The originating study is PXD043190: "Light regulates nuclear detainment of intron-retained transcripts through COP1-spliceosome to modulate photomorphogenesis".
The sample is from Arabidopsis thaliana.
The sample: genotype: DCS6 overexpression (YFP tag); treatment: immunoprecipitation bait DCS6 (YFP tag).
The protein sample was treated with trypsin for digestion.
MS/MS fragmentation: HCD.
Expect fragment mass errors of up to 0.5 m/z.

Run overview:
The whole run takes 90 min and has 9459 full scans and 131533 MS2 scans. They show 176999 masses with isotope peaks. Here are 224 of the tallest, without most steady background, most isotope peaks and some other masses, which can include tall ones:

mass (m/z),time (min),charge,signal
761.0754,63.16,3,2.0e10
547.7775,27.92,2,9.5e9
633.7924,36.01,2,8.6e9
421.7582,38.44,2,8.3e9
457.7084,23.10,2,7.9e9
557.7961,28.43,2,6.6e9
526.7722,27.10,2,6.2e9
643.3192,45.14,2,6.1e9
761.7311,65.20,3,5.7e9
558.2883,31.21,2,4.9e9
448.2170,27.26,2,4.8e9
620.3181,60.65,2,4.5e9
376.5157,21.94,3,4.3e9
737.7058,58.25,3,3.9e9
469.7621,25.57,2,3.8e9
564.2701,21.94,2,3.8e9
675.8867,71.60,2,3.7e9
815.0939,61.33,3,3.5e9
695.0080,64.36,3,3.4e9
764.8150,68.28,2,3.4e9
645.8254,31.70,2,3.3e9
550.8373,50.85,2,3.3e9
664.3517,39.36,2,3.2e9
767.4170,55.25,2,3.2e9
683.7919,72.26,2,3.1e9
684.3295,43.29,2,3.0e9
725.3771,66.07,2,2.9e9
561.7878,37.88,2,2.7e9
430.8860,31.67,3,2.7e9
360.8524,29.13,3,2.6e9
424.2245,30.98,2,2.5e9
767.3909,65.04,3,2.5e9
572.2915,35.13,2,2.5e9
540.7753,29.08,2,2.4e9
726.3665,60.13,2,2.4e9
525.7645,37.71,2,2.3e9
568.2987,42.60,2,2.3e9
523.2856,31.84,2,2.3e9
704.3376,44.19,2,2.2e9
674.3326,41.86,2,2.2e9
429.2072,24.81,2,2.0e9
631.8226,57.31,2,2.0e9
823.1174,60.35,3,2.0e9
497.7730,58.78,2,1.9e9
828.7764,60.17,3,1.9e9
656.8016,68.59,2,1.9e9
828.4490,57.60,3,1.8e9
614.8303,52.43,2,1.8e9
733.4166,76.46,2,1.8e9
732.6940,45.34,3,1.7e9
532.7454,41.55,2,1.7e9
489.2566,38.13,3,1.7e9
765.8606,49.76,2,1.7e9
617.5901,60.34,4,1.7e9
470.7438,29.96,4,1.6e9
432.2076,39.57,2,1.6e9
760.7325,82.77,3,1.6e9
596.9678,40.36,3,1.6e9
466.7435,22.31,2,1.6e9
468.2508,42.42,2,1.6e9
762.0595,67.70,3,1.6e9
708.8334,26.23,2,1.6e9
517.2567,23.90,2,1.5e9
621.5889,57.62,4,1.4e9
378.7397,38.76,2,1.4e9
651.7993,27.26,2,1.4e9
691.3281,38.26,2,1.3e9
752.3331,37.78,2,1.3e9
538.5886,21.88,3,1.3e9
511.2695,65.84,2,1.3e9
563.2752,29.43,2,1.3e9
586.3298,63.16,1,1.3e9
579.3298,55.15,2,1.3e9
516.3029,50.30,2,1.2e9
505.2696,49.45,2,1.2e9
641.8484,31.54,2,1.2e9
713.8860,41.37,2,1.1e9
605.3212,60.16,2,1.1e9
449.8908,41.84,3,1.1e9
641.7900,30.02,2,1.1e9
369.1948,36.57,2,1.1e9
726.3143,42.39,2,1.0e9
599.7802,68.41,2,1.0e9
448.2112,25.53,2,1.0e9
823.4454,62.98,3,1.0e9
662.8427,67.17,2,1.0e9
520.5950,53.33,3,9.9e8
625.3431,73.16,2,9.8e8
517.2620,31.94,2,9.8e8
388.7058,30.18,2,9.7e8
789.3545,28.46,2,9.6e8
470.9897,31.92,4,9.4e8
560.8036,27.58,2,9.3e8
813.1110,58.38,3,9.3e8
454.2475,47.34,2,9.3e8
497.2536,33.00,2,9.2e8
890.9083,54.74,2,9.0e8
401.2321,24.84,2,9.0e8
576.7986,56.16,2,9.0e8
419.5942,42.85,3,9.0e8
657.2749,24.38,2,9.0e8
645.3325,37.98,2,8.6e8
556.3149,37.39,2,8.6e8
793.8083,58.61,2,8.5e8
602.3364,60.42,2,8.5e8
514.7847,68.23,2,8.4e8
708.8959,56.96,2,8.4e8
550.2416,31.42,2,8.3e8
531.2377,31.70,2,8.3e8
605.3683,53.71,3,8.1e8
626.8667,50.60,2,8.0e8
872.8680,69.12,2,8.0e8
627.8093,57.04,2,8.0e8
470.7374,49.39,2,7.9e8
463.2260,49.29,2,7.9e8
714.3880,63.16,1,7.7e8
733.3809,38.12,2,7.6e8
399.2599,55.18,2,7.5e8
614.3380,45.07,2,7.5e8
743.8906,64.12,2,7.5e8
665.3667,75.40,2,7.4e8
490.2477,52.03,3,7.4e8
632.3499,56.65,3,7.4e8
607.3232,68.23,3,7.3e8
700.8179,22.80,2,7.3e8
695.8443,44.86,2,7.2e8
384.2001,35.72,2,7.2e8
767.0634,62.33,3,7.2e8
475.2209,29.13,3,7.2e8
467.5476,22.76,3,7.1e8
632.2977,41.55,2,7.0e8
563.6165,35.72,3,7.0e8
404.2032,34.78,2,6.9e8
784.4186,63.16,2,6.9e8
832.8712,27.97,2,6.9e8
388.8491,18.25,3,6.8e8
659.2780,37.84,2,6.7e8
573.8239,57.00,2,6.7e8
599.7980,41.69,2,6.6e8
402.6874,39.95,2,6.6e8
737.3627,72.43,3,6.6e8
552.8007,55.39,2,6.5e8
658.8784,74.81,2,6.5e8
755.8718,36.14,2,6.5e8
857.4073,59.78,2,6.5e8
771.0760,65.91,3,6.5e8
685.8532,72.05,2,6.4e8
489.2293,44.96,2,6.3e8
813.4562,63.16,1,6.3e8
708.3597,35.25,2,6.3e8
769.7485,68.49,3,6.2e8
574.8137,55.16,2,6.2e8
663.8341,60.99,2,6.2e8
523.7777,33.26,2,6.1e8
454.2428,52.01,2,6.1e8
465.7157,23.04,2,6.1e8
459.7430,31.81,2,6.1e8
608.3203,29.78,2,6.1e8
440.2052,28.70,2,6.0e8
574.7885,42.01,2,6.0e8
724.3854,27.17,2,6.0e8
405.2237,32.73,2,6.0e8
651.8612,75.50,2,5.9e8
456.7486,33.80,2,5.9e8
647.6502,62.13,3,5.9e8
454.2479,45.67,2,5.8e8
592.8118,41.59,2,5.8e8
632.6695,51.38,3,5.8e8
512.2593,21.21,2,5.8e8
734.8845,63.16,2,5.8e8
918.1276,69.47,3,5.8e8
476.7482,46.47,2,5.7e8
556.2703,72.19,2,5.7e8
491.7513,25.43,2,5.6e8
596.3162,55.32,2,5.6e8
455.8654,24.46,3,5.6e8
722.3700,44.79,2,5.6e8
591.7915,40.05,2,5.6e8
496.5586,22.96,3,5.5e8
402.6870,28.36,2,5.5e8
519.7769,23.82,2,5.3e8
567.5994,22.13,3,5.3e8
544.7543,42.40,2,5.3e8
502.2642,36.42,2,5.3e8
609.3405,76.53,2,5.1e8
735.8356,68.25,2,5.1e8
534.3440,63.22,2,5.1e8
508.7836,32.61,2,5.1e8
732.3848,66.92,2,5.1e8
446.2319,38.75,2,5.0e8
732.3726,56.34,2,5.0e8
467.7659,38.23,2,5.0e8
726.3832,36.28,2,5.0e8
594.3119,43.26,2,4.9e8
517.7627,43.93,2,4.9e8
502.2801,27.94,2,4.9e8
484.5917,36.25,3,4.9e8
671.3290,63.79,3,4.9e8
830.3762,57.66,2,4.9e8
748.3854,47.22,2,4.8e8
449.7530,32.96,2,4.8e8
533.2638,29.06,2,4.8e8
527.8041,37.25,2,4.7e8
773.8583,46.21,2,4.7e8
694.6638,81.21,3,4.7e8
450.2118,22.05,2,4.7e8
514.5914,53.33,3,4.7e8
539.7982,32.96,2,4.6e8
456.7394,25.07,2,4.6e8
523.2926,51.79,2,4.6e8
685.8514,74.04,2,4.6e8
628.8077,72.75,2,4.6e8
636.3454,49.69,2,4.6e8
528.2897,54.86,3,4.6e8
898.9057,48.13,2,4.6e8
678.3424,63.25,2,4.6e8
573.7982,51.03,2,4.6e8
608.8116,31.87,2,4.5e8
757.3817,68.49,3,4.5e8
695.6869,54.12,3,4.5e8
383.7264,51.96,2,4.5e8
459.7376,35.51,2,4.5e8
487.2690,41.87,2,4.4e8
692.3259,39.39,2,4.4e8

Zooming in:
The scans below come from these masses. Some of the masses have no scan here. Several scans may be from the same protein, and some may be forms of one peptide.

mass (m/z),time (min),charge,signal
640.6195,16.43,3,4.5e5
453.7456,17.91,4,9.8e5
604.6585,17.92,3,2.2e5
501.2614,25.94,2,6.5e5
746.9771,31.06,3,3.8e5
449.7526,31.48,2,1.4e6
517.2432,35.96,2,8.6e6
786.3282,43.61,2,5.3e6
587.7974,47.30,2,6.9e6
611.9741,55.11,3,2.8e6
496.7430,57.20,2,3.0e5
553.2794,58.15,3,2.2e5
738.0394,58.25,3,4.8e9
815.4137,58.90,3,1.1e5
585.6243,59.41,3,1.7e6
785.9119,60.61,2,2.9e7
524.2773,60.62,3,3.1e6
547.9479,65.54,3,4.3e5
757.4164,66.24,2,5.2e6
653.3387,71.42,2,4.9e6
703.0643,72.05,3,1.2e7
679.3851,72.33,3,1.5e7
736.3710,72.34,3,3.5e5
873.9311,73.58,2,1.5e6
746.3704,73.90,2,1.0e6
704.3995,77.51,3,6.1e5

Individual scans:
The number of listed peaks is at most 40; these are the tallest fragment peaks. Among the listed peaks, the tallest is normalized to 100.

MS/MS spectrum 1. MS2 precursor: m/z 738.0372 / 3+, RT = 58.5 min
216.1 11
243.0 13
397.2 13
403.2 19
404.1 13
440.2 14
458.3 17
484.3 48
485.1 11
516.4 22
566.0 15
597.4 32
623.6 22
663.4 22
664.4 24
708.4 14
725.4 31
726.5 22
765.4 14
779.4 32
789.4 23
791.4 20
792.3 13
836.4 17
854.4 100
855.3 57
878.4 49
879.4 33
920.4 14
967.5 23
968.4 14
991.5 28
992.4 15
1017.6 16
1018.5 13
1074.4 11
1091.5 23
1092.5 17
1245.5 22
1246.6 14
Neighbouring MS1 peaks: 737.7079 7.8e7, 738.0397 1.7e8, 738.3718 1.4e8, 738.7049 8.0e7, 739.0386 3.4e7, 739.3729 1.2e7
First choice: SKELTTEIDNNIEQISSYK
Reliability: high
Competing matches: none close
Peaks accounted for: 216.1 b2; 397.2 y3; 440.2 b4-H2O; 458.3 b4; 484.3 y4; 485.1 y4 isotope; 597.4 y5; 623.6 b11 2+; 708.4 y6-NH3; 725.4 y6; 789.4 b7; 836.4 y7-H2O; 854.4 y7; 855.3 y7 isotope; 878.4 y15 2+; 967.5 y8; 968.4 y8 isotope; 1017.6 b9; 1018.5 b9 isotope; 1245.5 b11; 1246.6 b11 isotope

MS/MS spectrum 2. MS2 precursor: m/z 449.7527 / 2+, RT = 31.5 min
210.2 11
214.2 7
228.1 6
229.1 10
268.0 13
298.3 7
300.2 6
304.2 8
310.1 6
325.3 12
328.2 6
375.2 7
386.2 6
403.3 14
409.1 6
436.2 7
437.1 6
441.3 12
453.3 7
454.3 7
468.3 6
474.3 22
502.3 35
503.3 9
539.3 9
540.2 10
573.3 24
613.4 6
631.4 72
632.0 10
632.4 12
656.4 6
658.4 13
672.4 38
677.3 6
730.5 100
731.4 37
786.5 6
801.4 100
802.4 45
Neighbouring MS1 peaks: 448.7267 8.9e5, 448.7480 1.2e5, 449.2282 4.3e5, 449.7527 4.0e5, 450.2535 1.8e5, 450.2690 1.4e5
First choice: PAVEVVER
Reliability: high
Competing matches: none close
Peaks accounted for: 304.2 y2; 386.2 y3-NH3; 403.3 y3; 468.3 a5; 502.3 y4; 503.3 y4 isotope; 613.4 y5-H2O; 631.4 y5; 730.5 y6; 731.4 y6 isotope; 801.4 y7; 802.4 y7 isotope

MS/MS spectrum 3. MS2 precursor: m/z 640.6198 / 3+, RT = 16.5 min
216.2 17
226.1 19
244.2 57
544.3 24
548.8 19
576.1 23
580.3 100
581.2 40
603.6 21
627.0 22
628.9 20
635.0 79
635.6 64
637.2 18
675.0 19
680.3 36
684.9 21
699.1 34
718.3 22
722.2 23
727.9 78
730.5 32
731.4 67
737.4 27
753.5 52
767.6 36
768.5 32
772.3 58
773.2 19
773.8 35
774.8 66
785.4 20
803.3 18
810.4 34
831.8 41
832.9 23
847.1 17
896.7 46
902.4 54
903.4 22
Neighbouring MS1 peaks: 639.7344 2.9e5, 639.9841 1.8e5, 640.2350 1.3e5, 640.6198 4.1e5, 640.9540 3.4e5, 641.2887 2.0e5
First choice: KEEAESESKGDADGNEPK
Reliability: high
Competing matches: none close
Peaks accounted for: 226.1 y2-H2O; 244.2 y2; 544.3 y5; 635.0 precursor-H2O 3+; 730.5 y7; 767.6 y15 2+; 774.8 b15 2+; 785.4 b7-H2O; 803.3 b7; 831.8 y16 2+; 896.7 y17 2+; 902.4 y9; 903.4 y9 isotope

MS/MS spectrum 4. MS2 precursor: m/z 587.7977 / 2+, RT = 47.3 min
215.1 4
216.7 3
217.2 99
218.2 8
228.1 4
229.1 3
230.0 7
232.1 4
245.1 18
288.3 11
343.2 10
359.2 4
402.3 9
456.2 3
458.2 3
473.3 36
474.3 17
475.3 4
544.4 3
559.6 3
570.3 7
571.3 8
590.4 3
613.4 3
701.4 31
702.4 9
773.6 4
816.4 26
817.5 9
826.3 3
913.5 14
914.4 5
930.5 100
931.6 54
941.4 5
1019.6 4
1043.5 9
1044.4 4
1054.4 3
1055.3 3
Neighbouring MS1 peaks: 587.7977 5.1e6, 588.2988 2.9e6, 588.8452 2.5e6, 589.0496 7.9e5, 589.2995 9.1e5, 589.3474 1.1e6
First choice: MINDIDAGLGR
Reliability: high
Competing matches: none close
Peaks accounted for: 215.1 y2-NH3; 217.2 a2; 232.1 y2; 245.1 b2; 359.2 b3; 402.3 y4; 456.2 b4-H2O; 473.3 y5; 474.3 b4; 475.3 b4 isotope; 571.3 y6-NH3; 701.4 y7; 816.4 y8; 817.5 y8 isotope; 913.5 y9-NH3; 914.4 y9-NH3 isotope; 930.5 y9; 931.6 y9 isotope; 1043.5 y10; 1044.4 y10 isotope

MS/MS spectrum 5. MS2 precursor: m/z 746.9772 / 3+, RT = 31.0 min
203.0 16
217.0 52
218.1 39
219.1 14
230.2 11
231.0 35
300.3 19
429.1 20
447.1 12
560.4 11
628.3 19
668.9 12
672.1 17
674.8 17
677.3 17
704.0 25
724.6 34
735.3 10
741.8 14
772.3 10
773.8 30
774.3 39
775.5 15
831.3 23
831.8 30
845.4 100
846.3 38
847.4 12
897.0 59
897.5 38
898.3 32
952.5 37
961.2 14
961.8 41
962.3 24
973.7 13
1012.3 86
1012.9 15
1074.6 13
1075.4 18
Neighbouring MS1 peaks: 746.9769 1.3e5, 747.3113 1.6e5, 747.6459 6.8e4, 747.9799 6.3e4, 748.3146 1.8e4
First choice: SETEMDVDEETKPENDGDAK
Reliability: high
Competing matches: none close
Peaks accounted for: 217.0 b2; 429.1 b4-H2O; 447.1 b4; 724.6 y13 2+; 773.8 y14 2+; 831.8 y15 2+; 845.4 y8; 846.3 y8 isotope; 897.0 y16 2+; 961.8 y17 2+; 973.7 y9; 1012.3 y18 2+; 1074.6 y10

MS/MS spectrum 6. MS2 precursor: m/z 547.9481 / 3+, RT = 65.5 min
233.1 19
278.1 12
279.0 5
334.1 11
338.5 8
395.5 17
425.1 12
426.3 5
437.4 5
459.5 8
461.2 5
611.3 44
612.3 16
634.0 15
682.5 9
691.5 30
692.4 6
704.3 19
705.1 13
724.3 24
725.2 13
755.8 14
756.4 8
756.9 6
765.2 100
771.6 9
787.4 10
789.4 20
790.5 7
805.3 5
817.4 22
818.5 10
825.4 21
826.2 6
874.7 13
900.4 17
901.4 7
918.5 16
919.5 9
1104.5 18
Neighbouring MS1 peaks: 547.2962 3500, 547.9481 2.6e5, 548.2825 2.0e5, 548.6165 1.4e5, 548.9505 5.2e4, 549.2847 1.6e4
First choice: IFDRDGLTLGEFMK
Reliability: high
Competing matches: none close
Peaks accounted for: 233.1 a2; 278.1 y2; 425.1 y3; 459.5 b8 2+; 611.3 y5; 612.3 y5 isotope; 634.0 y11 2+; 682.5 y12-H2O 2+; 691.5 y12 2+; 704.3 b6; 724.3 y6; 725.2 y6 isotope; 765.2 y13 2+; 817.4 b7; 818.5 b7 isotope; 825.4 y7; 826.2 y7 isotope; 900.4 b8-H2O; 918.5 b8; 919.5 b8 isotope

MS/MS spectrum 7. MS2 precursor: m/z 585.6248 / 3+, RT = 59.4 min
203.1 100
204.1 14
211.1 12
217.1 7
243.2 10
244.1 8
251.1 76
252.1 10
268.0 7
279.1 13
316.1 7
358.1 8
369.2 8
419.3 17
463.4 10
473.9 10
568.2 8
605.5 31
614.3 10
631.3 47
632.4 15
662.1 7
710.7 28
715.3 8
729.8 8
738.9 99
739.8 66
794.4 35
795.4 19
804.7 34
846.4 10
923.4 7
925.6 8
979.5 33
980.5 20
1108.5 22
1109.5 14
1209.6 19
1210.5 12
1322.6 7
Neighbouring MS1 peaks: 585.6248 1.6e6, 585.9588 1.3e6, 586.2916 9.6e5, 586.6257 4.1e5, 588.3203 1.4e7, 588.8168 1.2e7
First choice: FMGPLTEGKYPDIMR
Reliability: high
Competing matches: none close
Peaks accounted for: 217.1 b4 2+; 251.1 a2; 279.1 b2; 316.1 y5 2+; 419.3 y3; 473.9 y12 3+; 605.5 y10 2+; 614.3 y5-NH3; 631.3 y5; 632.4 y5 isotope; 662.1 y11 2+; 710.7 y12 2+; 729.8 y13-H2O 2+; 738.9 y13 2+; 794.4 y6; 795.4 y6 isotope; 804.7 y14 2+; 979.5 y8; 980.5 y8 isotope; 1108.5 y9; 1109.5 y9 isotope; 1209.6 y10; 1210.5 y10 isotope; 1322.6 y11

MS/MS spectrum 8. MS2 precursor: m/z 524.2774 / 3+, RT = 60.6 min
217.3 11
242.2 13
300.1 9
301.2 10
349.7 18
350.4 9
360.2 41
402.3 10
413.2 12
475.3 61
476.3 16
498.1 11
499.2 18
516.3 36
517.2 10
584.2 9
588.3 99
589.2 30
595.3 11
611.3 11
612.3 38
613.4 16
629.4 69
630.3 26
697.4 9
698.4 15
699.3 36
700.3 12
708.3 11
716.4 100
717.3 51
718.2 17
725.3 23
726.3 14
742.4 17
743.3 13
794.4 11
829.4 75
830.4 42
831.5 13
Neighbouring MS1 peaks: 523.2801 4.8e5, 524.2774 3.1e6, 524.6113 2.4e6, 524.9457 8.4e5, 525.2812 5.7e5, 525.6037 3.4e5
First choice: TDNANILLQIDNAR
Reliability: high
Competing matches: none close
Peaks accounted for: 360.2 y3; 402.3 b4; 475.3 y4; 476.3 y4 isotope; 498.1 b5-H2O; 499.2 b5-NH3; 516.3 b5; 517.2 b5 isotope; 588.3 y5; 589.2 y5 isotope; 611.3 b6-H2O; 629.4 b6; 630.3 b6 isotope; 698.4 y6-H2O; 699.3 b13 2+ or y6-NH3; 716.4 y6; 717.3 y6 isotope; 742.4 b7; 829.4 y7; 830.4 y7 isotope

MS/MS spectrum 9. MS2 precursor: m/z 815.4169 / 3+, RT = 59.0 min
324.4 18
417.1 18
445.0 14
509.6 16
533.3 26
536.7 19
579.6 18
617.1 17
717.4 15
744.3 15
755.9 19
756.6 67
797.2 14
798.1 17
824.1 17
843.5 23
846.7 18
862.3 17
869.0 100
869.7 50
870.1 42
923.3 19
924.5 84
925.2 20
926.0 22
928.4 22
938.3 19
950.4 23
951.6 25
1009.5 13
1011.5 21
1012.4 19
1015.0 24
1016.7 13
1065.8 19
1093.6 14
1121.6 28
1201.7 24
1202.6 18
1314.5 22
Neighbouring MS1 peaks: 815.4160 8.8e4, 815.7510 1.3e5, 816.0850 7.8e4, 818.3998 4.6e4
First choice: SVDDYQPEPVIHNPHALPLFR
Reliability: medium
Competing matches: none close
Peaks accounted for: 417.1 b4 or y3-H2O; 755.9 y13 2+; 869.0 y15 2+; 950.4 y8; 1015.0 y17 2+; 1201.7 y10; 1202.6 y10 isotope; 1314.5 y11

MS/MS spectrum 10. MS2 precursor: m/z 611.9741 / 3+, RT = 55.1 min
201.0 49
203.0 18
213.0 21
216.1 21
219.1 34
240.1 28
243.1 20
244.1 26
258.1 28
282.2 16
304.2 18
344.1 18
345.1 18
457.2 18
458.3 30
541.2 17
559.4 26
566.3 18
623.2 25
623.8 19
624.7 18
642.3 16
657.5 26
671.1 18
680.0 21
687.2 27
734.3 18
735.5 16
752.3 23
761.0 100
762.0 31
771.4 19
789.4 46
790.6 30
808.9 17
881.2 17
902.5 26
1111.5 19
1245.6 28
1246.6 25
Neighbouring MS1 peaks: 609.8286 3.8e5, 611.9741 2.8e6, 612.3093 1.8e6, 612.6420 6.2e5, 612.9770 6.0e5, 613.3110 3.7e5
Against scan 1, this peptide measures about 378.19 Da lighter. The peaks in common include that scan's b2, b4, b7, b11 and b11 2+. Moved by the same mass: scan 1's y5 to 219.1 (y2 here).
First choice: SKELTTEIDNNIEQIS
Reliability: high
Competing matches: none close
Peaks accounted for: 216.1 b2; 219.1 y2; 345.1 b3; 458.3 b4; 541.2 b5-H2O; 559.4 b5; 566.3 b10 2+; 623.2 b11 2+; 642.3 b6-H2O; 680.0 b12 2+; 771.4 b7-H2O; 789.4 b7; 790.6 b7 isotope; 902.5 b8; 1245.6 b11; 1246.6 b11 isotope

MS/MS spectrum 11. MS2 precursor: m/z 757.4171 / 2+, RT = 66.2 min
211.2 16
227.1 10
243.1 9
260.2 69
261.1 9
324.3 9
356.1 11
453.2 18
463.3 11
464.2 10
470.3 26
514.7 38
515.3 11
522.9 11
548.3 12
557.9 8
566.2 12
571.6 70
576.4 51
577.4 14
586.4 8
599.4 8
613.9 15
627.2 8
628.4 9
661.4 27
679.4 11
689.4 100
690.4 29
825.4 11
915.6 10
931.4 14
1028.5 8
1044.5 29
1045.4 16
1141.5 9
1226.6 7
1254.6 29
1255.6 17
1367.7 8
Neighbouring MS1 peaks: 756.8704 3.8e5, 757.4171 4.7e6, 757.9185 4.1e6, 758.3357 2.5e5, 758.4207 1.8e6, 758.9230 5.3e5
First choice: IPEVHIPEEPILQ
Reliability: low
Competing matches: IPEVHIPEEPLLQ (low)
These differ only by I and L, which have the same mass.
Peaks accounted for (first sequence): 211.2 b2; 243.1 y2-NH3; 260.2 y2; 356.1 y3-NH3; 453.2 y4-NH3; 470.3 y4; 522.9 b9 2+; 548.3 a5; 571.6 b10 2+; 576.4 b5; 577.4 b5 isotope; 599.4 y5; 661.4 a6; 689.4 b6; 690.4 b6 isotope; 825.4 y7; 915.6 b8; 1044.5 b9; 1045.4 b9 isotope; 1141.5 b10; 1226.6 a11; 1254.6 b11; 1255.6 b11 isotope; 1367.7 b12

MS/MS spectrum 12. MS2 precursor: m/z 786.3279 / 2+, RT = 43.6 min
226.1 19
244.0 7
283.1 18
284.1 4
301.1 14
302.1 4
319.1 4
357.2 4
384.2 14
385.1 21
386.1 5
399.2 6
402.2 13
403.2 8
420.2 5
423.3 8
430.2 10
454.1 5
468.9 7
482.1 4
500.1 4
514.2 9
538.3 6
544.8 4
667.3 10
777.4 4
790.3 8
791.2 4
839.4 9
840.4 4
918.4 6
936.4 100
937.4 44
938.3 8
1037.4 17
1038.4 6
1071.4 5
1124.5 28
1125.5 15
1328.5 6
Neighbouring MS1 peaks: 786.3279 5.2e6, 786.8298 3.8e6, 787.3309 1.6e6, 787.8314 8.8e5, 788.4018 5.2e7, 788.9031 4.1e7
First choice: ENGFSTPGDEDFEK
Reliability: high
Competing matches: none close
Peaks accounted for: 226.1 b2-H2O; 244.0 b2; 283.1 b3-H2O; 301.1 b3; 423.3 y3; 430.2 b4-H2O; 468.9 y8 2+; 538.3 y4; 667.3 y5; 777.4 precursor-H2O 2+; 790.3 b8; 791.2 b8 isotope; 839.4 y7; 840.4 y7 isotope; 918.4 y8-H2O; 936.4 y8; 937.4 y8 isotope; 1037.4 y9; 1038.4 y9 isotope; 1124.5 y10; 1125.5 y10 isotope; 1328.5 y12

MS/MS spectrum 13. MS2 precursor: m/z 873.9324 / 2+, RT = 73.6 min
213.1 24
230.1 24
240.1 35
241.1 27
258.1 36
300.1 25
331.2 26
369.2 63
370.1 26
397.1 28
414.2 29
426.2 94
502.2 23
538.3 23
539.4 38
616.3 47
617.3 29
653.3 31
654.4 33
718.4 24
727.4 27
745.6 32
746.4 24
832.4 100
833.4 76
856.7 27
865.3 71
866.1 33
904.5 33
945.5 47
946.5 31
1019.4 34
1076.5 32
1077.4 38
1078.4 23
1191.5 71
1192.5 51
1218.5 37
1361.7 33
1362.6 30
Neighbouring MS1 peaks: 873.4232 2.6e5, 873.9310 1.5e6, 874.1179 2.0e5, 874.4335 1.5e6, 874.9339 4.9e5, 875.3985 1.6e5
First choice: QEQGLDMISEGLDALK
Reliability: high
Competing matches: none close
Peaks accounted for: 230.1 a2; 240.1 b2-H2O; 258.1 b2; 331.2 y3; 369.2 b3-NH3; 426.2 b4-NH3; 538.3 b5-H2O; 616.3 y6; 653.3 b6-H2O or y12 2+; 727.4 y7-H2O; 745.6 y14 2+ or y7; 832.4 y8; 945.5 y9; 946.5 y9 isotope; 1076.5 y10; 1191.5 y11; 1192.5 y11 isotope; 1361.7 y13; 1362.6 y13 isotope

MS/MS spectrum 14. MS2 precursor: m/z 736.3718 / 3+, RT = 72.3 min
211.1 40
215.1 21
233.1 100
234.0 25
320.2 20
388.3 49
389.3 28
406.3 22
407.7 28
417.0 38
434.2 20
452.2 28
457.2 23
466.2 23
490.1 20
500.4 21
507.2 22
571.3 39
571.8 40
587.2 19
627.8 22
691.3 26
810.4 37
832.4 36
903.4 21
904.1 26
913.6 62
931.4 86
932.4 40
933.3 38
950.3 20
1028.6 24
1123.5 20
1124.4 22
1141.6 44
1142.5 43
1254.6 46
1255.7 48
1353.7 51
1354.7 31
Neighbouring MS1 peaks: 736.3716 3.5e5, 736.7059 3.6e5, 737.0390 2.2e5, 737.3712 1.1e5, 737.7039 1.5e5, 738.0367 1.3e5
First choice: EADM[Oxidation]VNRVPLIVTGNDFSTL
Reliability: fairly high
Competing matches: none close
Peaks accounted for: 215.1 y2-H2O; 233.1 y2; 320.2 y3; 407.7 b7-H2O 2+; 417.0 b7 2+; 457.2 b8-H2O 2+; 466.2 b8 2+; 571.3 b10 2+; 627.8 b11 2+; 832.4 b7; 903.4 a8; 931.4 b8; 932.4 b8 isotope; 1123.5 b10-H2O; 1141.6 b10; 1254.6 b11; 1353.7 b12; 1354.7 b12 isotope

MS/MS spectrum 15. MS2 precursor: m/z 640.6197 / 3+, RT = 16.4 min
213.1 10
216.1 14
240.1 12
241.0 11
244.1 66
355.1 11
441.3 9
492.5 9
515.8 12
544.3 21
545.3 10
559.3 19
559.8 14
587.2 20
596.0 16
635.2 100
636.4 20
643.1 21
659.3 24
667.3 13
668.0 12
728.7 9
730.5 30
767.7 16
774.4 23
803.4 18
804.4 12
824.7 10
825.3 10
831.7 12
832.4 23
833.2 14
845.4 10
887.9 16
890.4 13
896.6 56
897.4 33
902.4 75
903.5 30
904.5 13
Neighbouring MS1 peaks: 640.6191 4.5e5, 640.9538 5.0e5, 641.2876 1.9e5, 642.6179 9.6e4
Same precursor as scan 3 and at about the same time. The peaks in common include that scan's b7, b15 2+, y2, y5, y7, y9, y15 2+ and y17 2+.
First choice: KEEAESESKGDADGNEPK
Reliability: high
Competing matches: none close
Peaks accounted for: 244.1 y2; 515.8 y10 2+; 544.3 y5; 545.3 y5 isotope; 559.3 y11 2+ or a5; 596.0 b11 2+; 659.3 y6; 667.3 y13 2+; 730.5 y7; 767.7 y15 2+; 774.4 b15 2+; 803.4 b7; 845.4 y8; 890.4 b8; 896.6 y17 2+; 902.4 y9; 903.5 y9 isotope

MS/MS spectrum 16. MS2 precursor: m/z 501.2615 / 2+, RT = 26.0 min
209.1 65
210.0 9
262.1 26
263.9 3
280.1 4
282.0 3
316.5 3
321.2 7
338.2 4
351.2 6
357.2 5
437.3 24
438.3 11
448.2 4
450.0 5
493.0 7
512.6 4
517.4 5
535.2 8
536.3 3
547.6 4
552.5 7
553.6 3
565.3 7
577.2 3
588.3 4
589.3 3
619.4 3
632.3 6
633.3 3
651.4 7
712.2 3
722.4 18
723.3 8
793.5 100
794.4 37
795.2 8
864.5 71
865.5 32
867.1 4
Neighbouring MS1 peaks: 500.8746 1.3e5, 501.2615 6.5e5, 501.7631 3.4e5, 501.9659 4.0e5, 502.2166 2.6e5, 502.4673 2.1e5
First choice: HAAAVDVYR
Reliability: high
Competing matches: none close
Peaks accounted for: 209.1 b2; 262.1 b3-H2O; 280.1 b3; 321.2 y2-NH3; 338.2 y2; 351.2 b4; 437.3 y3; 535.2 y4-NH3; 536.3 y4-NH3 isotope; 565.3 b6; 651.4 y5; 722.4 y6; 723.3 y6 isotope; 793.5 y7; 794.4 y7 isotope; 864.5 y8; 865.5 y8 isotope

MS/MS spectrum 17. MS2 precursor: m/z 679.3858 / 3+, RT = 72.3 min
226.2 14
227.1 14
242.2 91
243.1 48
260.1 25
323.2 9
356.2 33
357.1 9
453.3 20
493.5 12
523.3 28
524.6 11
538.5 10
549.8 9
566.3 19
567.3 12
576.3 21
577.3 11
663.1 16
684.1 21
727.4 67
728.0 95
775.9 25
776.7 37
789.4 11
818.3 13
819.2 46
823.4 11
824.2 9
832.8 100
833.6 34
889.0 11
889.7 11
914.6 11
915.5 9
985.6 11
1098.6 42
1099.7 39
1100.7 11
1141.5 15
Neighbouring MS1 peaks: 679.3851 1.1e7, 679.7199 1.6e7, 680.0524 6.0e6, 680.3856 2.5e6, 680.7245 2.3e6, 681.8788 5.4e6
First choice: SPPKIPEVHIPEEPILQL
Reliability: low
Competing matches: SPPKIPEVHIPEEPLLQL (low)
These differ only by I and L, which have the same mass.
Peaks accounted for (first sequence): 242.2 y2-H2O; 260.1 y2; 493.5 b9 2+; 523.3 b5; 549.8 b10 2+; 566.3 y5-NH3; 663.1 b12 2+; 727.4 b13 2+; 775.9 b14 2+; 823.4 y7-H2O or b15-H2O 2+; 832.8 b15 2+; 889.0 b16 2+; 985.6 b9; 1098.6 b10

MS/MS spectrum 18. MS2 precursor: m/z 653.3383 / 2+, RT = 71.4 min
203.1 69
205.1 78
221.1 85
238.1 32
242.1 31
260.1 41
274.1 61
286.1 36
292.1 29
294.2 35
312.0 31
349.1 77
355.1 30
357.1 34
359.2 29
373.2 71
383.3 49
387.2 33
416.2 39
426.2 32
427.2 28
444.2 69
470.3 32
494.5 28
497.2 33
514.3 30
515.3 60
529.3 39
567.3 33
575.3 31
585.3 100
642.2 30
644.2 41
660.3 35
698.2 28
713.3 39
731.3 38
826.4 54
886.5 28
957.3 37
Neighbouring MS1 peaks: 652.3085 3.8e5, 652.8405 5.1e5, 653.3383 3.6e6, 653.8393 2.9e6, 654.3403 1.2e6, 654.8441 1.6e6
First choice: unidentified

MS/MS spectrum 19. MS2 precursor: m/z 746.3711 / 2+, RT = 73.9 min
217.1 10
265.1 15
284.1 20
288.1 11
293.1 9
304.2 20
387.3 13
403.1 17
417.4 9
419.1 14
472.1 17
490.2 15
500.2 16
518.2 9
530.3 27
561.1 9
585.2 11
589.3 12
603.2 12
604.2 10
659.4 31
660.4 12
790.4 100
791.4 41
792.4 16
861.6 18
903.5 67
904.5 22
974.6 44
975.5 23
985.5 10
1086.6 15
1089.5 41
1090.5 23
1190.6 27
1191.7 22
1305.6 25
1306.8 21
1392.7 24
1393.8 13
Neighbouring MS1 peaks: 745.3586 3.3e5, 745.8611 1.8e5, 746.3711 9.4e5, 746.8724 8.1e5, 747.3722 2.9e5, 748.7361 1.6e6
First choice: VSDTDAIMELIER
Reliability: high
Competing matches: none close
Peaks accounted for: 284.1 b3-H2O; 304.2 y2; 403.1 b4; 417.4 y3; 490.2 a5; 500.2 b5-H2O; 518.2 b5; 530.3 y4; 589.3 b6; 659.4 y5; 660.4 y5 isotope; 790.4 y6; 791.4 y6 isotope; 903.5 y7; 904.5 y7 isotope; 974.6 y8; 975.5 y8 isotope; 1089.5 y9; 1090.5 y9 isotope; 1190.6 y10; 1191.7 y10 isotope; 1305.6 y11; 1306.8 y11 isotope; 1392.7 y12; 1393.8 y12 isotope

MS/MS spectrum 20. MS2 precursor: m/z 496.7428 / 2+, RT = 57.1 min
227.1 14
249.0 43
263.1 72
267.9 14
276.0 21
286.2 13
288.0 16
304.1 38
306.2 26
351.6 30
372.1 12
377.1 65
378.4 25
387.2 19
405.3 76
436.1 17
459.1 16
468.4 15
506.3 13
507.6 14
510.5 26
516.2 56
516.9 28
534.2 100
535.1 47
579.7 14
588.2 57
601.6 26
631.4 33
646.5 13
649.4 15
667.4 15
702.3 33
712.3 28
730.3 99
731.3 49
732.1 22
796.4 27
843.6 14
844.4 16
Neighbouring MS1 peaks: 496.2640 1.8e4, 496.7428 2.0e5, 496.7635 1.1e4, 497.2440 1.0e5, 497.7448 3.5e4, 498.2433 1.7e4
First choice: TM[Oxidation]GVEPVIM
Reliability: high
Competing matches: none close
Peaks accounted for: 249.0 b2; 263.1 y2; 288.0 b3-H2O; 306.2 b3; 387.2 b4-H2O; 405.3 b4; 459.1 y4; 516.2 b5-H2O; 534.2 b5; 535.1 b5 isotope; 588.2 y5; 631.4 b6; 712.3 b7-H2O; 730.3 b7; 731.3 b7 isotope; 843.6 b8

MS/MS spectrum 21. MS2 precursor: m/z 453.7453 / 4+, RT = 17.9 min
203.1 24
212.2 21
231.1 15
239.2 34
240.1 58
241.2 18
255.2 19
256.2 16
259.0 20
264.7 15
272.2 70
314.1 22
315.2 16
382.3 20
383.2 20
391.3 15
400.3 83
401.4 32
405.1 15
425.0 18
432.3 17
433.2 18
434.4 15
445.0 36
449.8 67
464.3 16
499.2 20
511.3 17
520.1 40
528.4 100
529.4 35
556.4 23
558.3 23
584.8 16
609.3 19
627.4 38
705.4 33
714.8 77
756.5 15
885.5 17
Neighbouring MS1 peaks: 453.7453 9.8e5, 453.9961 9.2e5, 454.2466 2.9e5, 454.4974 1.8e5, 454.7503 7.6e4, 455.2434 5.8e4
First choice: KQKPNTTEEEVKQPR
Reliability: high
Competing matches: none close
Peaks accounted for: 239.2 b2-H2O; 240.1 b2-NH3; 255.2 y2-NH3; 264.7 y4 2+; 272.2 y2; 382.3 y3-H2O; 400.3 y3; 464.3 b8 2+ or b4-H2O; 511.3 y4-NH3; 528.4 y4; 529.4 y4 isotope; 558.3 y9 2+; 627.4 y5; 714.8 y12 2+; 756.5 y6; 885.5 y7

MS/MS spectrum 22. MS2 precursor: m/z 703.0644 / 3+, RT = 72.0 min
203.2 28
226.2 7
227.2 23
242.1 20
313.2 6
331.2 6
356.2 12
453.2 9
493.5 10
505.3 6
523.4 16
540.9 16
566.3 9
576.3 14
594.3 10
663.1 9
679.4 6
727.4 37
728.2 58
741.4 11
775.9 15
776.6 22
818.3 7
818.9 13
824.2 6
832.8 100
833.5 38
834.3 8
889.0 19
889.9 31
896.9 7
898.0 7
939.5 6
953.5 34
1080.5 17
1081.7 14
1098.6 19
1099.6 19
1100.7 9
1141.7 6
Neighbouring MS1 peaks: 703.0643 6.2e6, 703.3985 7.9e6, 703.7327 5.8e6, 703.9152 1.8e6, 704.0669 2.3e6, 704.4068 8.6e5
First choice: SPPKIPEVHIPEEPILQLA
Reliability: low
Competing matches: SPPKIPEVHIPEEPLLQLA (low)
These differ only by I and L, which have the same mass.
Peaks accounted for (first sequence): 203.2 y2; 313.2 y3-H2O; 331.2 y3; 493.5 b9 2+; 505.3 b5-H2O; 523.4 b5; 540.9 b10-H2O 2+; 663.1 b12 2+; 727.4 b13 2+; 775.9 b14 2+; 832.8 b15 2+; 889.0 b16 2+; 1098.6 b10

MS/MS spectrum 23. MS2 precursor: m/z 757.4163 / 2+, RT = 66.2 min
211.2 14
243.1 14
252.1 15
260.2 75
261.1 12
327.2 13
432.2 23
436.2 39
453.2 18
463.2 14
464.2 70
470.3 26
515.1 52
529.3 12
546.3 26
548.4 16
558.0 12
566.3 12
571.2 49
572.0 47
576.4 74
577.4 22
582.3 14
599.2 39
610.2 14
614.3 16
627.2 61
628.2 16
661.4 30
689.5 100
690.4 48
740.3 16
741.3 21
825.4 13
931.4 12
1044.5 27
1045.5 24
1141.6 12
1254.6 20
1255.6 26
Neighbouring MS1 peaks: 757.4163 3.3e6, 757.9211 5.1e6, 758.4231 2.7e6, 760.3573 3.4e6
First choice: IPEVHIPEEPILQ
Reliability: low
Competing matches: IPEVHIPEEPLLQ (low)
These differ only by I and L, which have the same mass.
Peaks accounted for (first sequence): 211.2 b2; 243.1 y2-NH3; 260.2 y2; 453.2 y4-NH3; 470.3 y4; 529.3 y9-H2O 2+; 548.4 a5; 571.2 b10 2+; 576.4 b5; 577.4 b5 isotope; 582.3 y5-NH3; 599.2 y5; 661.4 a6; 689.5 b6; 690.4 b6 isotope; 825.4 y7; 1044.5 b9; 1141.6 b10; 1254.6 b11

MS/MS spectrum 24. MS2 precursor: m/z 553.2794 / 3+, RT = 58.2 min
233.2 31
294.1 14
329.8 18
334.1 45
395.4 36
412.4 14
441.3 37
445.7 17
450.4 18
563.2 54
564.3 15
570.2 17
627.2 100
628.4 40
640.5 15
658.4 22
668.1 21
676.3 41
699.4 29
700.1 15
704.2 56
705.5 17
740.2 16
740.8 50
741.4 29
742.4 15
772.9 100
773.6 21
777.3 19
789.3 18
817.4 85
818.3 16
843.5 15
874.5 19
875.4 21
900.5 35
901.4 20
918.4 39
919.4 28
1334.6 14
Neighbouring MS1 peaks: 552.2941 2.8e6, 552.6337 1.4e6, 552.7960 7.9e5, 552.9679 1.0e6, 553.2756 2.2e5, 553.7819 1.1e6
Relative to scan 6, this peptide measures about 15.99 Da heavier. Recurring here: scan 6's b6, b7 and b8. Moved by the same mass, divided by the ion's charge: that scan's y2 to 294.1, y3 to 441.3, y5 to 627.2, y6 to 740.2, y12 2+ to 699.4.
First choice: IFDRDGLTLGEFM[Oxidation]K
Reliability: high
Competing matches: none close
Peaks accounted for: 233.2 a2; 294.1 y2; 412.4 y7-H2O 2+; 441.3 y3; 570.2 y4; 627.2 y5; 699.4 y12 2+; 704.2 b6; 740.2 y6; 772.9 y13 2+; 817.4 b7; 818.3 b7 isotope; 918.4 b8; 919.4 b8 isotope

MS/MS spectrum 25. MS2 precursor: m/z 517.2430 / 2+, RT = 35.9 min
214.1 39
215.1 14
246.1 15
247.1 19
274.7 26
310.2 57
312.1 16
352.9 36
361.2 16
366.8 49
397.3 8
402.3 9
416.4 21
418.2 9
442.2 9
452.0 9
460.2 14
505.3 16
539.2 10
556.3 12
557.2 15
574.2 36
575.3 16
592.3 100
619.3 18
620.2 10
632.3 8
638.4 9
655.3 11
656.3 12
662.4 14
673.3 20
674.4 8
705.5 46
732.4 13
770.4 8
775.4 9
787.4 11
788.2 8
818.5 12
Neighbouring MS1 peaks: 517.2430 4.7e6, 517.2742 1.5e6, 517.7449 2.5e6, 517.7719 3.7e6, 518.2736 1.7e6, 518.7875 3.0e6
First choice: NVSTGDVNVE
Reliability: high
Competing matches: none close
Peaks accounted for: 214.1 b2; 247.1 y2; 361.2 y3; 402.3 b4; 442.2 b5-NH3 or y4-H2O; 460.2 y4; 556.3 b6-H2O; 557.2 b6-NH3 or y5-H2O; 574.2 b6; 575.3 y5; 632.3 y6; 655.3 b7-H2O; 656.3 b7-NH3; 673.3 b7; 674.4 b7 isotope; 770.4 b8-NH3; 787.4 b8

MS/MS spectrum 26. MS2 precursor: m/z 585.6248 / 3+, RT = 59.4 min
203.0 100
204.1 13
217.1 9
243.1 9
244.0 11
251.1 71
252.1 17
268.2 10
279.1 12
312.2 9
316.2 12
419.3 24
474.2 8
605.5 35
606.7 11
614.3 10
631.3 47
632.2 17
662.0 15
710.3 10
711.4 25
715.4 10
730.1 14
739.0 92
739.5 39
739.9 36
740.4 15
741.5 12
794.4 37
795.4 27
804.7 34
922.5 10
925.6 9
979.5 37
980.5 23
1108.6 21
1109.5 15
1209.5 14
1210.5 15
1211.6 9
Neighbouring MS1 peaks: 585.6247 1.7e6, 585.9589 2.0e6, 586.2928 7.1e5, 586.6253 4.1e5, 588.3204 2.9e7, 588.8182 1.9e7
Same precursor as scan 7 and at about the same time. Recurring here: scan 7's y9, y10, y10 2+, y11 2+, y12 2+, y12 3+, y13 2+ and y14 2+.
First choice: FMGPLTEGKYPDIMR
Reliability: high
Competing matches: none close
Peaks accounted for: 217.1 b4 2+; 251.1 a2; 279.1 b2; 316.2 y5 2+; 419.3 y3; 474.2 y12 3+; 605.5 y10 2+; 614.3 y5-NH3; 631.3 y5; 632.2 y5 isotope; 662.0 y11 2+; 710.3 y12 2+; 730.1 y13-H2O 2+; 739.0 y13 2+; 794.4 y6; 804.7 y14 2+; 922.5 y7; 979.5 y8; 980.5 y8 isotope; 1108.6 y9; 1109.5 y9 isotope; 1209.5 y10

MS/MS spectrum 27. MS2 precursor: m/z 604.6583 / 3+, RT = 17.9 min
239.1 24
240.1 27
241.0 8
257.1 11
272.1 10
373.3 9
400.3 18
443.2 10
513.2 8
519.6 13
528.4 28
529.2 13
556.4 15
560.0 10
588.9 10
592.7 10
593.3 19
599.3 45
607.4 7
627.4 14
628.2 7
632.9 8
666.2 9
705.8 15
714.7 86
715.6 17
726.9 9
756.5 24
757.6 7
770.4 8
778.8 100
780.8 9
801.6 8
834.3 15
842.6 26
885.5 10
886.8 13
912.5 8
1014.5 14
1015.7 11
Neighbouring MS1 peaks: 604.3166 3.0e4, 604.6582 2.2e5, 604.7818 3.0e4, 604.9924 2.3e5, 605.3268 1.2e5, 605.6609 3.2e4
Same neutral mass as scan 21, in a different charge state and at about the same time. Shared peaks include scan 21's y2, y4, y5, y6, y7 and y12 2+.
First choice: KQKPNTTEEEVKQPR
Reliability: high
Competing matches: none close
Peaks accounted for: 239.1 b2-H2O; 240.1 b2-NH3; 257.1 b2; 272.1 y2; 443.2 y7 2+; 519.6 y13 3+ or b9-H2O 2+; 528.4 y4; 529.2 y4 isotope; 593.3 b10 2+; 627.4 y5; 628.2 y5 isotope; 666.2 y11 2+; 714.7 y12 2+; 756.5 y6; 757.6 y6 isotope; 778.8 y13 2+; 842.6 y14 2+; 885.5 y7; 1014.5 y8

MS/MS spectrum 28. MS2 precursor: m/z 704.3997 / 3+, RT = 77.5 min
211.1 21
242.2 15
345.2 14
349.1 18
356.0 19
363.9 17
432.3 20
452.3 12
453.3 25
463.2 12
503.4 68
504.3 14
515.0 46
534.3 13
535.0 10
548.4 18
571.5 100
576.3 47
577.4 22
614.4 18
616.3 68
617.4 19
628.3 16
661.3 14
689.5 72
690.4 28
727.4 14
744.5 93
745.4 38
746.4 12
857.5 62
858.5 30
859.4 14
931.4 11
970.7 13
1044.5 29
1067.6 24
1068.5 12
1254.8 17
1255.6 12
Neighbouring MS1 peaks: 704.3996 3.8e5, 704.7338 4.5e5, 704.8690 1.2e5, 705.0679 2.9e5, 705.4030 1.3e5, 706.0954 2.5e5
First choice: IPEVHIPEEPILQLASGLR
Reliability: fairly high
Competing matches: IPEVHIPEEPLLQLASGLR (very low)
These differ only by I and L, which have the same mass.
Peaks accounted for (first sequence): 211.1 b2; 345.2 y3; 432.3 y4; 503.4 y5; 504.3 y5 isotope; 534.3 y10 2+; 548.4 a5; 571.5 b10 2+; 576.3 b5; 577.4 b5 isotope; 616.3 y6; 617.4 y6 isotope; 689.5 b6; 690.4 b6 isotope; 727.4 y7-NH3; 744.5 y7; 745.4 y7 isotope; 857.5 y8; 858.5 y8 isotope; 970.7 y9; 1044.5 b9; 1067.6 y10; 1068.5 y10 isotope; 1254.8 b11; 1255.6 b11 isotope

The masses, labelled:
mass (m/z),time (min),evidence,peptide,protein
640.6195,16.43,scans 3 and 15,KEEAESESKGDADGNEPK,RH42
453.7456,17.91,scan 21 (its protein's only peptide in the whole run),KQKPNTTEEEVKQPR,Expressed protein (Q9SHU9) (rests on one peptide)
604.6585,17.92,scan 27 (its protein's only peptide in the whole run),KQKPNTTEEEVKQPR,Expressed protein (Q9SHU9) (rests on one peptide)
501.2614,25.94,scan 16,HAAAVDVYR,TGG1
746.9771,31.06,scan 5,SETEMDVDEETKPENDGDAK,RH42
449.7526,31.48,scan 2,PAVEVVER,RTNLB1 (or a close relative)
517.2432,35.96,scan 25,NVSTGDVNVE,"KRT10 of Homo sapiens (or a close relative), a contaminant"
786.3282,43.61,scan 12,ENGFSTPGDEDFEK,TGG1
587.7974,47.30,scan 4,MINDIDAGLGR,"Ribulose bisphosphate carboxylase/oxygenase activase, chloroplastic (A0A5S9WTY3)"
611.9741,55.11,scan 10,SKELTTEIDNNIEQIS,"KRT10 of Homo sapiens (or a close relative), a contaminant"
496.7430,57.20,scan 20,TM[Oxidation]GVEPVIM,"Ribulose bisphosphate carboxylase/oxygenase activase, chloroplastic (A0A5S9WTY3)"
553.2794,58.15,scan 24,IFDRDGLTLGEFM[Oxidation]K,Uncharacterized protein (A0A178W283)
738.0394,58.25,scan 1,SKELTTEIDNNIEQISSYK,"KRT10 of Homo sapiens (or a close relative), a contaminant"
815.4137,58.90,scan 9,SVDDYQPEPVIHNPHALPLFR (uncertain),"Uncharacterized protein (A0A178W283), if the peptide is right"
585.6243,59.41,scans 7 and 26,FMGPLTEGKYPDIMR,TGG1
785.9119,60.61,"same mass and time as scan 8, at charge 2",TDNANILLQIDNAR,"KRT10 of Homo sapiens (or a close relative), a contaminant"
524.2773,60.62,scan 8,TDNANILLQIDNAR,"KRT10 of Homo sapiens (or a close relative), a contaminant"
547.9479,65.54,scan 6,IFDRDGLTLGEFMK,Uncharacterized protein (A0A178W283)
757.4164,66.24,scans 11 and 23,IPEVHIPEEPILQ (I or L uncertain),RTNLB1 (or a close relative)
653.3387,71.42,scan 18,unknown,-
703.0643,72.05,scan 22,SPPKIPEVHIPEEPILQLA (I or L uncertain),RTNLB1 (or a close relative)
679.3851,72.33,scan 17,SPPKIPEVHIPEEPILQL (I or L uncertain),RTNLB1 (or a close relative)
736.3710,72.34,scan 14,EADM[Oxidation]VNRVPLIVTGNDFSTL,"Ribulose bisphosphate carboxylase/oxygenase activase, chloroplastic (A0A5S9WTY3)"
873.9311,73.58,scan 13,QEQGLDMISEGLDALK,SYP71
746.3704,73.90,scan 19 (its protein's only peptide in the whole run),VSDTDAIMELIER,KIN13B (rests on one peptide)
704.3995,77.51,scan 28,IPEVHIPEEPILQLASGLR,RTNLB1 (or a close relative)

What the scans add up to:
- Scans 1, 8, 10 and 25: 4 peptides of Keratin, type I cytoskeletal 10 (KRT10, P13645, Homo sapiens), a common contaminant. These scans cover residues 215-228, 296-305 and 344-362 of its 584 residues.
- Scans 2, 11, 17, 22, 23 and 28: 5 peptides of Reticulon-like protein B1 (RTNLB1, Q9SUR3). These scans cover residues 16-23 and 150-172 of its 275 residues. Each could also come from a close relative.
- Scans 3, 5 and 15: 2 peptides of DEAD-box ATP-dependent RNA helicase 42 (RH42, Q8H0U8). These scans cover residues 296-313 and 335-354 of its 1166 residues.
- Scans 4, 14 and 20: 3 peptides of Ribulose bisphosphate carboxylase/oxygenase activase, chloroplastic (At1g73110, A0A5S9WTY3). These scans cover residues 187-195, 233-243 and 278-297 of its 432 residues.
- Scans 7, 12, 16 and 26: 3 peptides of Myrosinase 1 (TGG1, P37702). These scans cover residues 252-260, 304-318 and 420-433 of its 541 residues.